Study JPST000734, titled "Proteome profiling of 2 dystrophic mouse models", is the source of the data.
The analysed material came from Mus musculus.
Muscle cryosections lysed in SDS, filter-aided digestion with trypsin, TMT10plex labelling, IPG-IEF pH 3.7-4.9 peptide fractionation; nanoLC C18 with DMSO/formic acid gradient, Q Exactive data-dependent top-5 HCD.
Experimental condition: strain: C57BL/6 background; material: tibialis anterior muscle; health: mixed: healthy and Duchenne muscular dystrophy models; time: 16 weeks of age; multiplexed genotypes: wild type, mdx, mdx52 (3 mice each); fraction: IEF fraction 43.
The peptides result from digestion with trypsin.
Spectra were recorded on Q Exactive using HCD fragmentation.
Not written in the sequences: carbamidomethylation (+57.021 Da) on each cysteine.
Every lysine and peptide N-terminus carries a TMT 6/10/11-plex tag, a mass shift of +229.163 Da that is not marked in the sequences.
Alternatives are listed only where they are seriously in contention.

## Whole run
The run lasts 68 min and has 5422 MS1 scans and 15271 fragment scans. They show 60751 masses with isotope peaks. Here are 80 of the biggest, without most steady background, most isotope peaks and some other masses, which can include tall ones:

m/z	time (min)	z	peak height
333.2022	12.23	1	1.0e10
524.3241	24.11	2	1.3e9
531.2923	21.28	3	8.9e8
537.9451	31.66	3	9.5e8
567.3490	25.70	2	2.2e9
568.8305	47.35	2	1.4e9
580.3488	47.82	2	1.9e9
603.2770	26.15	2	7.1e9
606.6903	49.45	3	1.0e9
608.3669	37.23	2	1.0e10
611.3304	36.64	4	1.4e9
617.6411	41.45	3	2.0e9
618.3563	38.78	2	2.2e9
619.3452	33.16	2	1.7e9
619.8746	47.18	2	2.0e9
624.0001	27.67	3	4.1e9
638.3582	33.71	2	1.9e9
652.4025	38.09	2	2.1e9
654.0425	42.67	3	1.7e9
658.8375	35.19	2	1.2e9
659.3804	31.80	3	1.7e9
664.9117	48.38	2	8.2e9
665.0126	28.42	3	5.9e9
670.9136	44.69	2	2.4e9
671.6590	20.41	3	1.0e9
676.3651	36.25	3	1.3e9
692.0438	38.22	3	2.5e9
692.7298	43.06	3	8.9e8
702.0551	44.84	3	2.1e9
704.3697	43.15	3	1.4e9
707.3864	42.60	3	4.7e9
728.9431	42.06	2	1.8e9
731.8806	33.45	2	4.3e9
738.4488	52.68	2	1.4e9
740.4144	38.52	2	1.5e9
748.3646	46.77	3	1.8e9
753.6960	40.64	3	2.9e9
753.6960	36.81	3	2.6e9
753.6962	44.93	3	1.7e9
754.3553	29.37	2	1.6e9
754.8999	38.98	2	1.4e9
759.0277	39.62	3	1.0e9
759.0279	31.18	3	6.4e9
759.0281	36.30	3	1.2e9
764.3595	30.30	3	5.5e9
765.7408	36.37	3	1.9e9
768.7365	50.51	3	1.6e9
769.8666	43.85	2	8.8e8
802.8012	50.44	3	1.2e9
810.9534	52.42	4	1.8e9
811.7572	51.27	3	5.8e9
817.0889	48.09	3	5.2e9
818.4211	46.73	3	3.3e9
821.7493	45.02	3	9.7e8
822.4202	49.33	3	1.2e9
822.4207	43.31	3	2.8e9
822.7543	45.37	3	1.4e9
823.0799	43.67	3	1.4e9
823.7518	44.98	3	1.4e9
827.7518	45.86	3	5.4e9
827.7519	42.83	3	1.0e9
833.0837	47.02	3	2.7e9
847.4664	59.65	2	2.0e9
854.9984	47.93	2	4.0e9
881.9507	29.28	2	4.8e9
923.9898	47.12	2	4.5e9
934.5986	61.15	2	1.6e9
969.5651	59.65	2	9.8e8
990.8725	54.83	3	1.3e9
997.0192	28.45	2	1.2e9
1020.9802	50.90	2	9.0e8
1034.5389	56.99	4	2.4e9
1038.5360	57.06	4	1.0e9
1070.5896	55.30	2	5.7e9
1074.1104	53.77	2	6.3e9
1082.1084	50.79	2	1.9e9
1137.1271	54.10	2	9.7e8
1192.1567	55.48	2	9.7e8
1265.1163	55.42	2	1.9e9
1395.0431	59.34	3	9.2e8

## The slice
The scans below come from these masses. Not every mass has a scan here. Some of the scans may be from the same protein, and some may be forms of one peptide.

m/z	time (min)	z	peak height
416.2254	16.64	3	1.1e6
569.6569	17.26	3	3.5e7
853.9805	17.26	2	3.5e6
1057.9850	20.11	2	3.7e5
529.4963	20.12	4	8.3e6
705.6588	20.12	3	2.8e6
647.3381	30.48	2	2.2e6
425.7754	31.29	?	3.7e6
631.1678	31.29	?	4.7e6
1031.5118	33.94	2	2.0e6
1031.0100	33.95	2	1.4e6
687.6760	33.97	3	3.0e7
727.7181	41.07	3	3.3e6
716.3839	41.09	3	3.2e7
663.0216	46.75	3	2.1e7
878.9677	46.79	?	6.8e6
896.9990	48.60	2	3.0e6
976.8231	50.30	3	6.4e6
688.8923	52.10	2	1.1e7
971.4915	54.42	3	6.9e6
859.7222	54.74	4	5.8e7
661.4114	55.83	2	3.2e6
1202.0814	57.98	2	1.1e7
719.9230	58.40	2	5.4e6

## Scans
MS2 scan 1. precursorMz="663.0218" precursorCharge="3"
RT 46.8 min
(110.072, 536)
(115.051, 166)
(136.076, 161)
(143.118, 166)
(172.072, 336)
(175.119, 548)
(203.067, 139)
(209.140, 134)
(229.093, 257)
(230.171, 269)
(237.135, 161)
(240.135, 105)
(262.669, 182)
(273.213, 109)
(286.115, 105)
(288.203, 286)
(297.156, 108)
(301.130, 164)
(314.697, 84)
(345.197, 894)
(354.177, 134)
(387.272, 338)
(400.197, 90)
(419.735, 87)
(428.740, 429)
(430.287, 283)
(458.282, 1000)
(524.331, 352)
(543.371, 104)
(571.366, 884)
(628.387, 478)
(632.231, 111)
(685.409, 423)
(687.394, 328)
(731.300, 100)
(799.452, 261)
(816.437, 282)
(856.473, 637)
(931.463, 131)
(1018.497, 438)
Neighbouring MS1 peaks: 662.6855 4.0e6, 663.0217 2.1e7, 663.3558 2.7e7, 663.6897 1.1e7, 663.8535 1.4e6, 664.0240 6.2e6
Peak assignments: 175.119: y1 +R | 288.203: y2 +I | 387.272: y3 +V | 524.331: y4 +H | 262.669: y4^2+ | 687.394: y5 +Y | 816.437: y6 +E | 931.463: y7 +D | 1018.497: y8 +S | 345.197: b1 +D | 458.282: b2 +I | 571.366: b3 +L | 628.387: b4 +G | 685.409: b5 +G | 799.452: b6 +N | 856.473: b7 +G | 430.287: a2 | 543.371: a3 | 115.051: internal GG | 172.072: internal GN | 203.067: internal SD | 209.140: internal HV-CO | 229.093: internal GGN | 237.135: internal HV | 286.115: internal GGNG | 301.130: internal YH | 400.197: internal YHV | 110.072: H immonium | 136.076: Y immonium | 230.171: cleaved tag
Match: DILGGNGISDEYHVIR (prob. 99%)
From: Glutaryl-CoA dehydrogenase, mitochondrial (Gcdh, Q60759)

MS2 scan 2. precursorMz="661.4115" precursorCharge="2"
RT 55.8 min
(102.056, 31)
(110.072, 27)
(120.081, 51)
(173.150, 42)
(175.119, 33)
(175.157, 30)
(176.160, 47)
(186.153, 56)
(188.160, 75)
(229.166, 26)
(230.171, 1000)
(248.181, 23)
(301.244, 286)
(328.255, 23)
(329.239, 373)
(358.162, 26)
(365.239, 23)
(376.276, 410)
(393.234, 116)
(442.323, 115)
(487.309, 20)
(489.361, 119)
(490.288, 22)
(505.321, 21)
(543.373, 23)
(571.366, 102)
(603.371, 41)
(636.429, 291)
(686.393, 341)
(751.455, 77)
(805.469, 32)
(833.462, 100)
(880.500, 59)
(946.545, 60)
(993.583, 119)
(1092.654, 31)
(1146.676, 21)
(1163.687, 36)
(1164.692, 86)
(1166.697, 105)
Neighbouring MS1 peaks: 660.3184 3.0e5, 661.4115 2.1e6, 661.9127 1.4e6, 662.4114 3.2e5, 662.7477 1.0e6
Peak assignments: 376.276: y1 +K | 489.361: y2 +L | 636.429: y3 +F | 751.455: y4 +D | 880.500: y5 +E | 993.583: y6 +L | 329.239: b1 +V | 442.323: b2 +L | 571.366: b3 +E | 686.393: b4 +D | 833.462: b5 +F | 946.545: b6 +L | 301.244: a1 | 543.373: a3 | 805.469: a5 | 358.162: internal LED | 102.056: E immonium | 120.081: F immonium | 230.171: cleaved tag
Match: VLEDFLK (prob. 99%)
From: 6-phosphofructo-2-kinase/fructose-2,6-bisphosphatase 1 (Pfkfb1, P70266)

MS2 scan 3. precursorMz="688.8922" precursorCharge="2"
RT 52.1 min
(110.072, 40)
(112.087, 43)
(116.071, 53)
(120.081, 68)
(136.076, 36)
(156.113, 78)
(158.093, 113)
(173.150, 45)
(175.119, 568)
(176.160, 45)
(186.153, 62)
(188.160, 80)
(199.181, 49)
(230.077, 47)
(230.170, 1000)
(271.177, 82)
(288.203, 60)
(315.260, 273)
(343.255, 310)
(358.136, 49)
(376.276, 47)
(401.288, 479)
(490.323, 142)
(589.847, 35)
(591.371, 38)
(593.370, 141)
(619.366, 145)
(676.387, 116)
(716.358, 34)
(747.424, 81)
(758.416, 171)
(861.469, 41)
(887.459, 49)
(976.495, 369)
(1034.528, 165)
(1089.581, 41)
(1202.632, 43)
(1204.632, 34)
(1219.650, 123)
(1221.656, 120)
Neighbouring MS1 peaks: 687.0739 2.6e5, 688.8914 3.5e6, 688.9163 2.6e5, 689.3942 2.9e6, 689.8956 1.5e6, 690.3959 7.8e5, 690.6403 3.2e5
Peak assignments: 175.119: y1 +R | 288.203: y2 +L | 401.288: y3 +I | 758.416: y7 | 887.459: y8 +E | 1034.528: y9 +F | 343.255: b1 +I | 490.323: b2 +F | 619.366: b3 +E | 676.387: b4 +G | 747.424: b5 +A | 861.469: b6 +N | 976.495: b7 +D | 1089.581: b8 +I | 158.093: y1-NH3 | 271.177: y2-NH3 | 315.260: a1 | 591.371: a3 | 230.077: internal ND | 358.136: internal GAND | 112.087: R-NH3 immonium | 120.081: F immonium | 230.170: cleaved tag
Match: IFEGANDILR (prob. 99%)
From: Very long-chain specific acyl-CoA dehydrogenase, mitochondrial (Acadvl, P50544)

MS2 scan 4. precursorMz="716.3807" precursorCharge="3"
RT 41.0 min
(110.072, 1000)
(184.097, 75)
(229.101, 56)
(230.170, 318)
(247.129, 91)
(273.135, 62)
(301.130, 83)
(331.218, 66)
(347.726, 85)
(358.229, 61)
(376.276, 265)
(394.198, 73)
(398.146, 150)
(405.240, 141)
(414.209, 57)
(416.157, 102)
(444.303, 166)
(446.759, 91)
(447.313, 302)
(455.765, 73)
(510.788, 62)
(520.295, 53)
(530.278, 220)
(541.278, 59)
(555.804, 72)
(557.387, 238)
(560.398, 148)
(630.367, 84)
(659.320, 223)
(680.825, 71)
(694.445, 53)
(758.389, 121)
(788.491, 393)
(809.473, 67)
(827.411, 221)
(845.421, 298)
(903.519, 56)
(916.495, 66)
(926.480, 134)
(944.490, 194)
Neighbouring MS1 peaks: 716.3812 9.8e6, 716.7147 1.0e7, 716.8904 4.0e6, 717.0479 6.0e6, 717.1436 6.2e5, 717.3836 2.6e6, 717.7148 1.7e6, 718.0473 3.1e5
Peak assignments: 376.276: y1 +K | 447.313: y2 +A | 560.398: y3 +I | 788.491: y5 +PM | 903.519: y6 +D | 358.229: b1 +Q | 530.278: b3 +GD | 659.320: b4 +E | 758.389: b5 +V | 845.421: b6 +S | 944.490: b7 +V | 541.278: b8^2+ +H | 827.411: b6-H2O | 926.480: b7-H2O | 916.495: a7 | 229.101: internal PM | 273.135: internal HY-CO | 301.130: internal HY | 416.157: internal HYD | 110.072: H immonium | 230.170: cleaved tag
Match: QGDEVSVHYDPMIAK (prob. 99%)
From: Methylcrotonoyl-CoA carboxylase subunit alpha, mitochondrial (Mccc1, Q99MR8)

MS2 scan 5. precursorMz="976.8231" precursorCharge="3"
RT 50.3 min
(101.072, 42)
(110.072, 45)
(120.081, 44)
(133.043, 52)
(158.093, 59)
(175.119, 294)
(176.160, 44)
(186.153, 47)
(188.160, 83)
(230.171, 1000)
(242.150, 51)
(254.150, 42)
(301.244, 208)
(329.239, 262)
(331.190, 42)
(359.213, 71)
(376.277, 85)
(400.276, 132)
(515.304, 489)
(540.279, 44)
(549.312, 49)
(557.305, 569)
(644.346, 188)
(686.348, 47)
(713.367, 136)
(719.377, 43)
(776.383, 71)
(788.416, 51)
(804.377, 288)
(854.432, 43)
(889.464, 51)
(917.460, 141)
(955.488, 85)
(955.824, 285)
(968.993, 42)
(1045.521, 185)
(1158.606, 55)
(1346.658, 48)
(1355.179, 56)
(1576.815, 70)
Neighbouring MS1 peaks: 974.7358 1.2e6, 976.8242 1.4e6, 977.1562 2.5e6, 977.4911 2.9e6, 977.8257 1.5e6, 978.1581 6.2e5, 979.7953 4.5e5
Peak assignments: 175.119: y1 +R | 557.305: y5 | 686.348: y6 +E | 329.239: b1 +V | 400.276: b2 +A | 515.304: b3 +D | 644.346: b4 +E | 804.377: b5 +C | 917.460: b6 +I | 1045.521: b7 +Q | 1158.606: b8 +I | 1346.658: b10 +MG | 158.093: y1-NH3 | 540.279: y5-NH3 | 301.244: a1 | 776.383: a5 | 889.464: a6 | 955.488: parent-CH4SO^3+ | 242.150: internal IQ | 254.150: internal PGV | 101.072: Q immonium | 120.081: F immonium | 133.043: C(cam) immonium | 230.171: cleaved tag
Match: VADECIQIMGGM[+15.9949]GFMKEPGVER (prob. 45%); or VADECIQIMGGMGFM[+15.9949]KEPGVER (prob. 30%); or VADECIQIM[+15.9949]GGMGFMKEPGVER (prob. 20%)
From: Very long-chain specific acyl-CoA dehydrogenase, mitochondrial (Acadvl, P50544)

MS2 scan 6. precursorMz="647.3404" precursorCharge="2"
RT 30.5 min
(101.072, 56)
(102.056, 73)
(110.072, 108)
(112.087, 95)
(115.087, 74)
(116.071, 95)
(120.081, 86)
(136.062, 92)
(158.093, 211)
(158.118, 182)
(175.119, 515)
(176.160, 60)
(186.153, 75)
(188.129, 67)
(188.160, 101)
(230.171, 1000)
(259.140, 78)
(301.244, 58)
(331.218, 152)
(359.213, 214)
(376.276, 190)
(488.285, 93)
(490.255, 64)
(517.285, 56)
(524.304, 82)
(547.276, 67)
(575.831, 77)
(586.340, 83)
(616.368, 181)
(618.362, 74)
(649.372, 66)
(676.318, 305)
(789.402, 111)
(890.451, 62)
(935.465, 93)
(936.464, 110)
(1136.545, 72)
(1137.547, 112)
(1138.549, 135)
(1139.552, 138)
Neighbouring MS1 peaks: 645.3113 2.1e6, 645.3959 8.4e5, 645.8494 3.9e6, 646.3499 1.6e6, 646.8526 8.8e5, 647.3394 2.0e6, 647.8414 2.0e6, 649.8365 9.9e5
Peak assignments: 175.119: y1 +R | 618.362: y5 | 935.465: y8 +MGE | 359.213: b1 +E | 490.255: b2 +M | 547.276: b3 +G | 676.318: b4 +E | 789.402: b5 +L | 890.451: b6 +T | 158.093: y1-NH3 | 259.140: y2-NH3 | 331.218: a1 | 101.072: Q immonium | 102.056: E immonium | 112.087: R-NH3 immonium | 230.171: cleaved tag | 936.464: y8 isotope
Match: EMGELTQTR (prob. 99%)
From: 6-phosphofructo-2-kinase/fructose-2,6-bisphosphatase 1 (Pfkfb1, P70266)

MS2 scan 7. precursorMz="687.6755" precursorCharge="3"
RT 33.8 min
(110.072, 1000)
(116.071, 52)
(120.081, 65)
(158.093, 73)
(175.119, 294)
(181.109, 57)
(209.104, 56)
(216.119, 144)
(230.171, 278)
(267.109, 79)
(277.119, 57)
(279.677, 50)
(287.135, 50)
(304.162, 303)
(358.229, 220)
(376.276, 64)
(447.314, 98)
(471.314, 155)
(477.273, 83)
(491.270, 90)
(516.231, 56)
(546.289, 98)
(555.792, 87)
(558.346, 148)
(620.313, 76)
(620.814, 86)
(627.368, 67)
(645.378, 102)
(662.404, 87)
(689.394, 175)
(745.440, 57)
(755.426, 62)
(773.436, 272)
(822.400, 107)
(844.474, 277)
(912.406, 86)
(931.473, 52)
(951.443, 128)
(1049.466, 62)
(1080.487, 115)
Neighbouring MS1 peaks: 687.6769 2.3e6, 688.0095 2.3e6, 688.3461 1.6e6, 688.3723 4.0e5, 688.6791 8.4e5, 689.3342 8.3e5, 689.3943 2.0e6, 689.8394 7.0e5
Peak assignments: 175.119: y1 +R | 304.162: y2 +E | 546.289: y4 +IE | 822.400: y6 +FE | 951.443: y7 +E | 1080.487: y8 +E | 358.229: b1 +Q | 471.314: b2 +L | 558.346: b3 +S | 645.378: b4 +S | 773.436: b5 +Q | 844.474: b6 +A | 491.270: b7^2+ +H | 555.792: b8^2+ +E | 620.313: b9^2+ +E | 158.093: y1-NH3 | 287.135: y2-NH3 | 627.368: b4-H2O | 755.426: b5-H2O | 745.440: a5 | 181.109: internal AH-CO | 209.104: internal AH | 267.109: internal HE | 277.119: internal EF | 110.072: H immonium | 120.081: F immonium | 230.171: cleaved tag | 620.814: b9^2+ isotope
Match: QLSSQAHEEFEIEER (prob. 99%)
From: Isoform 3 of Titin (Ttn, A2ASS6-3)

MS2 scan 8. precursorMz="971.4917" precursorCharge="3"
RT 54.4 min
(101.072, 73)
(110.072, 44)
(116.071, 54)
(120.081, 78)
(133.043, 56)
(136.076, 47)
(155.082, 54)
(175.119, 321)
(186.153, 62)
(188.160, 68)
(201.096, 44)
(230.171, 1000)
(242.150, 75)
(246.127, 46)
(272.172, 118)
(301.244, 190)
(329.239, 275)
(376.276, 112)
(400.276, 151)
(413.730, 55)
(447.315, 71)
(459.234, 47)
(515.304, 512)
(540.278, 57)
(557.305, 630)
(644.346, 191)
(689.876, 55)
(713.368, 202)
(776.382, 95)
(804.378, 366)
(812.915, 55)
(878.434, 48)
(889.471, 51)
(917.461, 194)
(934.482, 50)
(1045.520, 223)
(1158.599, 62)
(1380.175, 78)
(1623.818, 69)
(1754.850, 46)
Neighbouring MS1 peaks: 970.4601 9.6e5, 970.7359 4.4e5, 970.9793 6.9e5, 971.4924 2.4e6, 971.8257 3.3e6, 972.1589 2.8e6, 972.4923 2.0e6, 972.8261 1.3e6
Peak assignments: 175.119: y1 +R | 557.305: y5 | 689.876: y10^2+ | 1623.818: y13 +GGM | 1754.850: y14 +M | 934.482: y15^2+ +I | 329.239: b1 +V | 400.276: b2 +A | 515.304: b3 +D | 644.346: b4 +E | 804.378: b5 +C | 917.461: b6 +I | 1045.520: b7 +Q | 1158.599: b8 +I | 540.278: y5-NH3 | 301.244: a1 | 776.382: a5 | 889.471: a6 | 155.082: internal PG | 242.150: internal IQ | 101.072: Q immonium | 120.081: F immonium | 133.043: C(cam) immonium | 230.171: cleaved tag
Match: VADECIQIMGGMGFMKEPGVER (prob. 99%)
From: Very long-chain specific acyl-CoA dehydrogenase, mitochondrial (Acadvl, P50544)

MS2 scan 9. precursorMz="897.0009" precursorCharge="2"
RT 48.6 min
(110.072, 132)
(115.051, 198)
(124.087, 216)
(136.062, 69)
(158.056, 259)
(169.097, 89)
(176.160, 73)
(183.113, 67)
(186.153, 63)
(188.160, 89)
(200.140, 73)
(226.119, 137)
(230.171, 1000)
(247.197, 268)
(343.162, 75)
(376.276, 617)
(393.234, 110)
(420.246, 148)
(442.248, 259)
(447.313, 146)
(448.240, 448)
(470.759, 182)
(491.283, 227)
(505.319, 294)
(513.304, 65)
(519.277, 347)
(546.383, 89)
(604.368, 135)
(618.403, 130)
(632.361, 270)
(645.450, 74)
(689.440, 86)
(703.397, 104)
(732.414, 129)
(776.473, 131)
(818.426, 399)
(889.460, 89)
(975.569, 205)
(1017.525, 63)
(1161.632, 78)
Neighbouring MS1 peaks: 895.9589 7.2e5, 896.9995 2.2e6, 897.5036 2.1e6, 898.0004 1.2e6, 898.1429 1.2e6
Peak assignments: 376.276: y1 +K | 505.319: y2 +E | 618.403: y3 +I | 689.440: y4 +A | 776.473: y5 +S | 975.569: y7 +AQ | 1161.632: y9 +AD | 448.240: b1 +W[+31.9898] | 519.277: b2 +A | 632.361: b3 +I | 703.397: b4 +A | 818.426: b5 +D | 889.460: b6 +A | 1017.525: b7 +Q | 420.246: a1 | 491.283: a2 | 604.368: a3 | 230.171: cleaved tag
Match: W[+31.9898]AIADAQSAIEK (prob. 90%)
From: Son of sevenless homolog 1 (Sos1, Q62245) (or a close relative)

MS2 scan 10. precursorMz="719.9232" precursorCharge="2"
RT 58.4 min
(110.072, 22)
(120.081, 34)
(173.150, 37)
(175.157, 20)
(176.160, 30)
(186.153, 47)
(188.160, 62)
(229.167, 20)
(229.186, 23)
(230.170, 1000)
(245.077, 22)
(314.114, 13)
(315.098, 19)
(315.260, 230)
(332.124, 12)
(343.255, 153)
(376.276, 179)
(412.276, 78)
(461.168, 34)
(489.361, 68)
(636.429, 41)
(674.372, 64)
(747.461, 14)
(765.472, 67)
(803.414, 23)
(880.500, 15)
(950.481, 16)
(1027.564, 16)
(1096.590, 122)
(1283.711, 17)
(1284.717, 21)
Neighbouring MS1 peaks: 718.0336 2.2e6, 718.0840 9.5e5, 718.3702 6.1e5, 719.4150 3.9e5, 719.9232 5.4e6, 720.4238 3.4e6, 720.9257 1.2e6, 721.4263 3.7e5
Peak assignments: 376.276: y1 +K | 489.361: y2 +I | 636.429: y3 +F | 765.472: y4 +E | 880.500: y5 +D | 1027.564: y6 +F | 1096.590: y7 +S[-18.0106] | 343.255: b1 +I | 412.276: b2 +S[-18.0106] | 674.372: b4 +FD | 803.414: b5 +E | 950.481: b6 +F | 747.461: y4-H2O | 315.260: a1 | 245.077: internal DE | 314.114: internal S[-18.0106]FD-H2O | 332.124: internal S[-18.0106]FD | 461.168: internal S[-18.0106]FDE | 120.081: F immonium | 230.170: cleaved tag
Match: IS[-18.0106]FDEFIK (prob. 90%)
From: Plastin-2 (Lcp1, Q61233)

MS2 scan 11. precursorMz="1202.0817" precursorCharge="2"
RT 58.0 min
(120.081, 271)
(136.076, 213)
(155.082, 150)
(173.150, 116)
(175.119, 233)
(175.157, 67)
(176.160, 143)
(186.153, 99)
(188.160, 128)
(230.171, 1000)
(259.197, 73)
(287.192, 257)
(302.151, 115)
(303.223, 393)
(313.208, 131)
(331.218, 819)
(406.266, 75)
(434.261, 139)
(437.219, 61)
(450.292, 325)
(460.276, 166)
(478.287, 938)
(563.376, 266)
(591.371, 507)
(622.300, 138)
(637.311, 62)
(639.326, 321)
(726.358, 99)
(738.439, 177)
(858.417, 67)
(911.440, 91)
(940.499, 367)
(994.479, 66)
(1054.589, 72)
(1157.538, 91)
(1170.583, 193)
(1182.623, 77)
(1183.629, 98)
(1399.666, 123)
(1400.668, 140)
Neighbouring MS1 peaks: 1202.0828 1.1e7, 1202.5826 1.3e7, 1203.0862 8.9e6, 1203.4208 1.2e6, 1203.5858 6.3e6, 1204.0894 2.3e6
Peak assignments: 175.119: y1 +R | 639.326: y5 | 726.358: y6 +S | 911.440: y8 +GQ | 331.218: b1 +T | 478.287: b2 +F | 591.371: b3 +I | 738.439: b4 +F | 940.499: b6 +SD | 1182.623: b8 +LE | 622.300: y5-NH3 | 994.479: y9-CH4SO | 1157.538: y10-CH4SO | 1399.666: y12-CH4SO | 460.276: b2-H2O | 303.223: a1 | 450.292: a2 | 563.376: a3 | 155.082: internal PG | 302.151: internal PGF | 120.081: F immonium | 136.076: Y immonium | 230.171: cleaved tag | 1183.629: b8 isotope | 1400.668: y12-CH4SO isotope
Match: TFIFSDLEYM[+15.9949]GQSPGFYR (prob. 99%)
From: Tryptophan--tRNA ligase, cytoplasmic (Wars1, P32921)

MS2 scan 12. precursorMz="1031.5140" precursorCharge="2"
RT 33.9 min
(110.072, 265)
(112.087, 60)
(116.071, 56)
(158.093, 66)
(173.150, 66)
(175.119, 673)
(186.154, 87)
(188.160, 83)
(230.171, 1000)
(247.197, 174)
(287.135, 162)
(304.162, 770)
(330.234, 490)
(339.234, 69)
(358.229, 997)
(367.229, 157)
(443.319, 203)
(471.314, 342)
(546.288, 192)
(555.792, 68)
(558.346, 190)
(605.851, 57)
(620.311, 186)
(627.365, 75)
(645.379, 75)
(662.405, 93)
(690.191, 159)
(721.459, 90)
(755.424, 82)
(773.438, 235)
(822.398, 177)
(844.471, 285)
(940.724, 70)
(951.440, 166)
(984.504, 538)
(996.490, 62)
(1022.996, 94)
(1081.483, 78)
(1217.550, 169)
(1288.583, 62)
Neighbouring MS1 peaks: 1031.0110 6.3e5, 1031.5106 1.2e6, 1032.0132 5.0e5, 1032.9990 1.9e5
Peak assignments: 175.119: y1 +R | 304.162: y2 +E | 546.288: y4 +IE | 822.398: y6 +FE | 951.440: y7 +E | 1217.550: y9 +HE | 1288.583: y10 +A | 358.229: b1 +Q | 471.314: b2 +L | 558.346: b3 +S | 645.379: b4 +S | 773.438: b5 +Q | 844.471: b6 +A | 555.792: b8^2+ +HE | 620.311: b9^2+ +E | 158.093: y1-NH3 | 287.135: y2-NH3 | 627.365: b4-H2O | 755.424: b5-H2O | 330.234: a1 | 443.319: a2 | 110.072: H immonium | 112.087: R-NH3 immonium | 230.171: cleaved tag
Match: QLSSQAHEEFEIEER selected as M+1 (prob. 99%)
From: Isoform 3 of Titin (Ttn, A2ASS6-3)

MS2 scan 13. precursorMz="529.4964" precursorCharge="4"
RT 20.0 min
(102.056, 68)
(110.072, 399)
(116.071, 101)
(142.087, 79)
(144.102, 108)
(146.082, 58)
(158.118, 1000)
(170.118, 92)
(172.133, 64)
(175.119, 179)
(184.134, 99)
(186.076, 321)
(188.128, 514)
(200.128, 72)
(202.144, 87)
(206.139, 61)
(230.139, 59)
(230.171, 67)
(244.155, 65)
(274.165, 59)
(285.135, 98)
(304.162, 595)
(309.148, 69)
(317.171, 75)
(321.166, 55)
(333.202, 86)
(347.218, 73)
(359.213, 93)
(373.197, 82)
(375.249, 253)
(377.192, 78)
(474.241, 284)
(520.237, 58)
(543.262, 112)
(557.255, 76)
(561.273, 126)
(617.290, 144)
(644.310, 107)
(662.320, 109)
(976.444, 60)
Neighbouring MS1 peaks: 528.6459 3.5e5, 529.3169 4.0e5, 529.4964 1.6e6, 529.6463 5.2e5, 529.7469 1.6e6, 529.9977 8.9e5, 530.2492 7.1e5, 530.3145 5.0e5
Peak assignments: 175.119: y1 +R | 304.162: y2 +E | 520.237: y4 +TD | 617.290: y5 +P | 309.148: y5^2+ | 359.213: b1 +E | 474.241: b2 +D | 561.273: b3 +S | 662.320: b4 +T | 976.444: b7 +ANE | 557.255: b8^2+ +H | 543.262: b3-H2O | 644.310: b4-H2O | 102.056: E immonium | 110.072: H immonium | 230.171: cleaved tag
Match: EDSTANEHFHTPTDER (prob. 99%)
From: Isoform 3 of Titin (Ttn, A2ASS6-3) (or a close relative)

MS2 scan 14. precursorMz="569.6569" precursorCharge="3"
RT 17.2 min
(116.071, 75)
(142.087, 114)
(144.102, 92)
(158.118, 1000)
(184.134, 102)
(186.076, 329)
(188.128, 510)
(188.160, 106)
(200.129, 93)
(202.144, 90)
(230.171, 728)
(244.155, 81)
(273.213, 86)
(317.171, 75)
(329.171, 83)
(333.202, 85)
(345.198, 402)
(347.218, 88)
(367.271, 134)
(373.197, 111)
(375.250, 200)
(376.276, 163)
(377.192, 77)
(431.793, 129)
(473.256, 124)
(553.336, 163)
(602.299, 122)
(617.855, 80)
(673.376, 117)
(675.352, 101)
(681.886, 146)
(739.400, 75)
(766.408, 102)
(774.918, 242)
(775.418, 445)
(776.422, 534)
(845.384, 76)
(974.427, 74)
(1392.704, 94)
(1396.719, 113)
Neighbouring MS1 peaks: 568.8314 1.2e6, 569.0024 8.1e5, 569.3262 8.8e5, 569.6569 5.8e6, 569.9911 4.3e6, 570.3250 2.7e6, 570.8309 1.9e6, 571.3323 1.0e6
Peak assignments: 376.276: y1 +K | 367.271: y2^2+ +K | 431.793: y3^2+ +E | 553.336: y6^2+ +GGE | 617.855: y7^2+ +E | 681.886: y8^2+ +Q | 345.198: b1 +D | 473.256: b2 +Q | 602.299: b3 +E | 845.384: b6 +GGE | 974.427: b7 +E | 673.376: y8-NH3^2+ | 230.171: cleaved tag
Match: DQEGGEEKK (prob. 99%)
From: Protein diaphanous homolog 1 (Diaph1, O08808)

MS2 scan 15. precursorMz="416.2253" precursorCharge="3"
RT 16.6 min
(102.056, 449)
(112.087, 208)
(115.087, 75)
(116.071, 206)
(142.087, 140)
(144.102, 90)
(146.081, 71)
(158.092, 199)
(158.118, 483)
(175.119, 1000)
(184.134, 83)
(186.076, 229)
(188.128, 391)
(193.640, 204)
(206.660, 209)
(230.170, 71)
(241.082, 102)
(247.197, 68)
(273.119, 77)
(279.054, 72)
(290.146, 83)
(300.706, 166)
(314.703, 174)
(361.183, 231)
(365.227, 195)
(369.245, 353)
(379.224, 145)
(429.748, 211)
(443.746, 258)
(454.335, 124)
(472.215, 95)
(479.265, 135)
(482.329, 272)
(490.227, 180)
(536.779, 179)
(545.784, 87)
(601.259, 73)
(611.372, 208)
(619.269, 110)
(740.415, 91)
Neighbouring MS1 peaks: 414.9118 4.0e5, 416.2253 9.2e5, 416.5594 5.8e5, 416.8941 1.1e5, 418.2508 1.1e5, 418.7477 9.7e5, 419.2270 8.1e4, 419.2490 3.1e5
Peak assignments: 175.119: y1 +R | 290.146: y2 +D | 361.183: y3 +A | 490.227: y4 +E | 619.269: y5 +E | 193.640: b1^2+ +R | 314.703: b3^2+ +LE | 379.224: b4^2+ +E | 443.746: b5^2+ +E | 479.265: b6^2+ +A | 536.779: b7^2+ +D | 158.092: y1-NH3 | 273.119: y2-NH3 | 472.215: y4-H2O | 601.259: y5-H2O | 482.329: b2-NH3 | 611.372: b3-NH3 | 740.415: b4-NH3 | 102.056: E immonium | 112.087: R-NH3 immonium | 230.170: cleaved tag
Match: RLEEEADR (prob. 99%)
From: Cullin-4A (Cul4a, Q3TCH7) (or a close relative)

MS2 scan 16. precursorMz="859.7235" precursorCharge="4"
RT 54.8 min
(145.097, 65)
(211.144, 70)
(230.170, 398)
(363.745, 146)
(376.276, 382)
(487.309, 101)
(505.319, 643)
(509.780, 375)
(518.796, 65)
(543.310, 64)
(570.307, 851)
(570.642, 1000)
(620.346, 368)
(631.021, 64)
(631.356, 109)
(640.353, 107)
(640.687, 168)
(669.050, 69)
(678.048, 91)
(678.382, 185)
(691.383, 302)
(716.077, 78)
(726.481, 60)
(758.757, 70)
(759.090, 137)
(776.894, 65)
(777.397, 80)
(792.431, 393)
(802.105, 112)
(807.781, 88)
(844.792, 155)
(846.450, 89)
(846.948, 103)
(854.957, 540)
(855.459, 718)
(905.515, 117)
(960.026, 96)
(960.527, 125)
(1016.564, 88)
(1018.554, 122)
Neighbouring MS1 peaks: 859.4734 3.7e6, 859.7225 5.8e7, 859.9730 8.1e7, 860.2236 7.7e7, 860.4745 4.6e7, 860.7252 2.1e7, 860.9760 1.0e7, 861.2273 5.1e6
Peak assignments: 376.276: y1 +K | 505.319: y2 +E | 620.346: y3 +D | 691.383: y4 +A | 792.431: y5 +T | 905.515: y6 +L | 1018.554: b7 | 509.780: b7^2+ | 854.957: b10^2+ +W[+31.9898]KD | 570.307: b10^3+ | 960.026: b12^2+ +PL | 640.353: b12^3+ | 1016.564: b13^2+ +I | 678.048: b13^3+ | 758.757: b15^3+ +LE | 487.309: y2-H2O | 543.310: b3-NH3 | 846.450: b10-NH3^2+ | 855.459: parent-NH3^4+ | 211.144: internal PL | 230.170: cleaved tag | 570.642: b10^3+ isotope | 640.687: b12^3+ isotope | 678.382: b13^3+ isotope | 759.090: b15^3+ isotope | 846.948: b10-NH3^2+ isotope | 960.527: b12^2+ isotope
Match: SSRPVFDW[+31.9898]KDPLILEEQLTADEK (prob. 90%)
From: Glutaryl-CoA dehydrogenase, mitochondrial (Gcdh, Q60759)

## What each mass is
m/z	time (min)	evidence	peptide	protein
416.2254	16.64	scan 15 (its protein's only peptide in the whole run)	RLEEEADR	Cul4a (or a close relative) (rests on one peptide)
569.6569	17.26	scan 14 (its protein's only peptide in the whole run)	DQEGGEEKK	Diaph1 (rests on one peptide)
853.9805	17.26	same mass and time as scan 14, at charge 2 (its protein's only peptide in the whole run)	DQEGGEEKK	Diaph1 (rests on one peptide)
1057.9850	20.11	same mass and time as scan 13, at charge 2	EDSTANEHFHTPTDER	Ttn (or a close relative)
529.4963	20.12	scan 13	EDSTANEHFHTPTDER	Ttn (or a close relative)
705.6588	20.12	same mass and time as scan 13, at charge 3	EDSTANEHFHTPTDER	Ttn (or a close relative)
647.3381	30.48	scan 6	EMGELTQTR	Pfkfb1
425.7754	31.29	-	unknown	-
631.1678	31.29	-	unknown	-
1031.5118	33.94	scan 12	QLSSQAHEEFEIEER selected as M+1	Ttn
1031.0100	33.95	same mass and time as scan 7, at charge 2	QLSSQAHEEFEIEER	Ttn
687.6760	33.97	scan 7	QLSSQAHEEFEIEER	Ttn
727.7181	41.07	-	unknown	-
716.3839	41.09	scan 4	QGDEVSVHYDPMIAK	Mccc1
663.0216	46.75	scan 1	DILGGNGISDEYHVIR	Gcdh
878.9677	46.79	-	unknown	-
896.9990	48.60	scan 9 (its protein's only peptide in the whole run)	W[+31.9898]AIADAQSAIEK	Sos1 (or a close relative) (rests on one peptide)
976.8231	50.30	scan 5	VADECIQIMGGM[+15.9949]GFMKEPGVER (site uncertain)	Acadvl
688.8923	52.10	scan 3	IFEGANDILR	Acadvl
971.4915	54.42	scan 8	VADECIQIMGGMGFMKEPGVER	Acadvl
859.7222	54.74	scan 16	SSRPVFDW[+31.9898]KDPLILEEQLTADEK	Gcdh
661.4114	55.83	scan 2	VLEDFLK	Pfkfb1
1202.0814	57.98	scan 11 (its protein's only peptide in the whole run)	TFIFSDLEYM[+15.9949]GQSPGFYR	Wars1 (rests on one peptide)
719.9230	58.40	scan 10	IS[-18.0106]FDEFIK	Lcp1

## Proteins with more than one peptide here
- Scans 1 and 16: 2 peptides of Glutaryl-CoA dehydrogenase, mitochondrial (Gcdh, Q60759). These scans cover residues 43-65 and 387-402 of its 438 residues.
- Scans 2 and 6: 2 peptides of 6-phosphofructo-2-kinase/fructose-2,6-bisphosphatase 1 (Pfkfb1, P70266). These scans cover residues 4-12 and 189-195 of its 471 residues.
- Scans 3, 5 and 8: 2 peptides of Very long-chain specific acyl-CoA dehydrogenase, mitochondrial (Acadvl, P50544). These scans cover residues 430-451 and 461-470 of its 656 residues.
- Scans 7, 12 and 13: 2 peptides of Isoform 3 of Titin (Ttn, A2ASS6-3). These scans cover residues 4484-4498 and 5044-5059 of its 5508 residues. 1 of the peptides could also come from a close relative.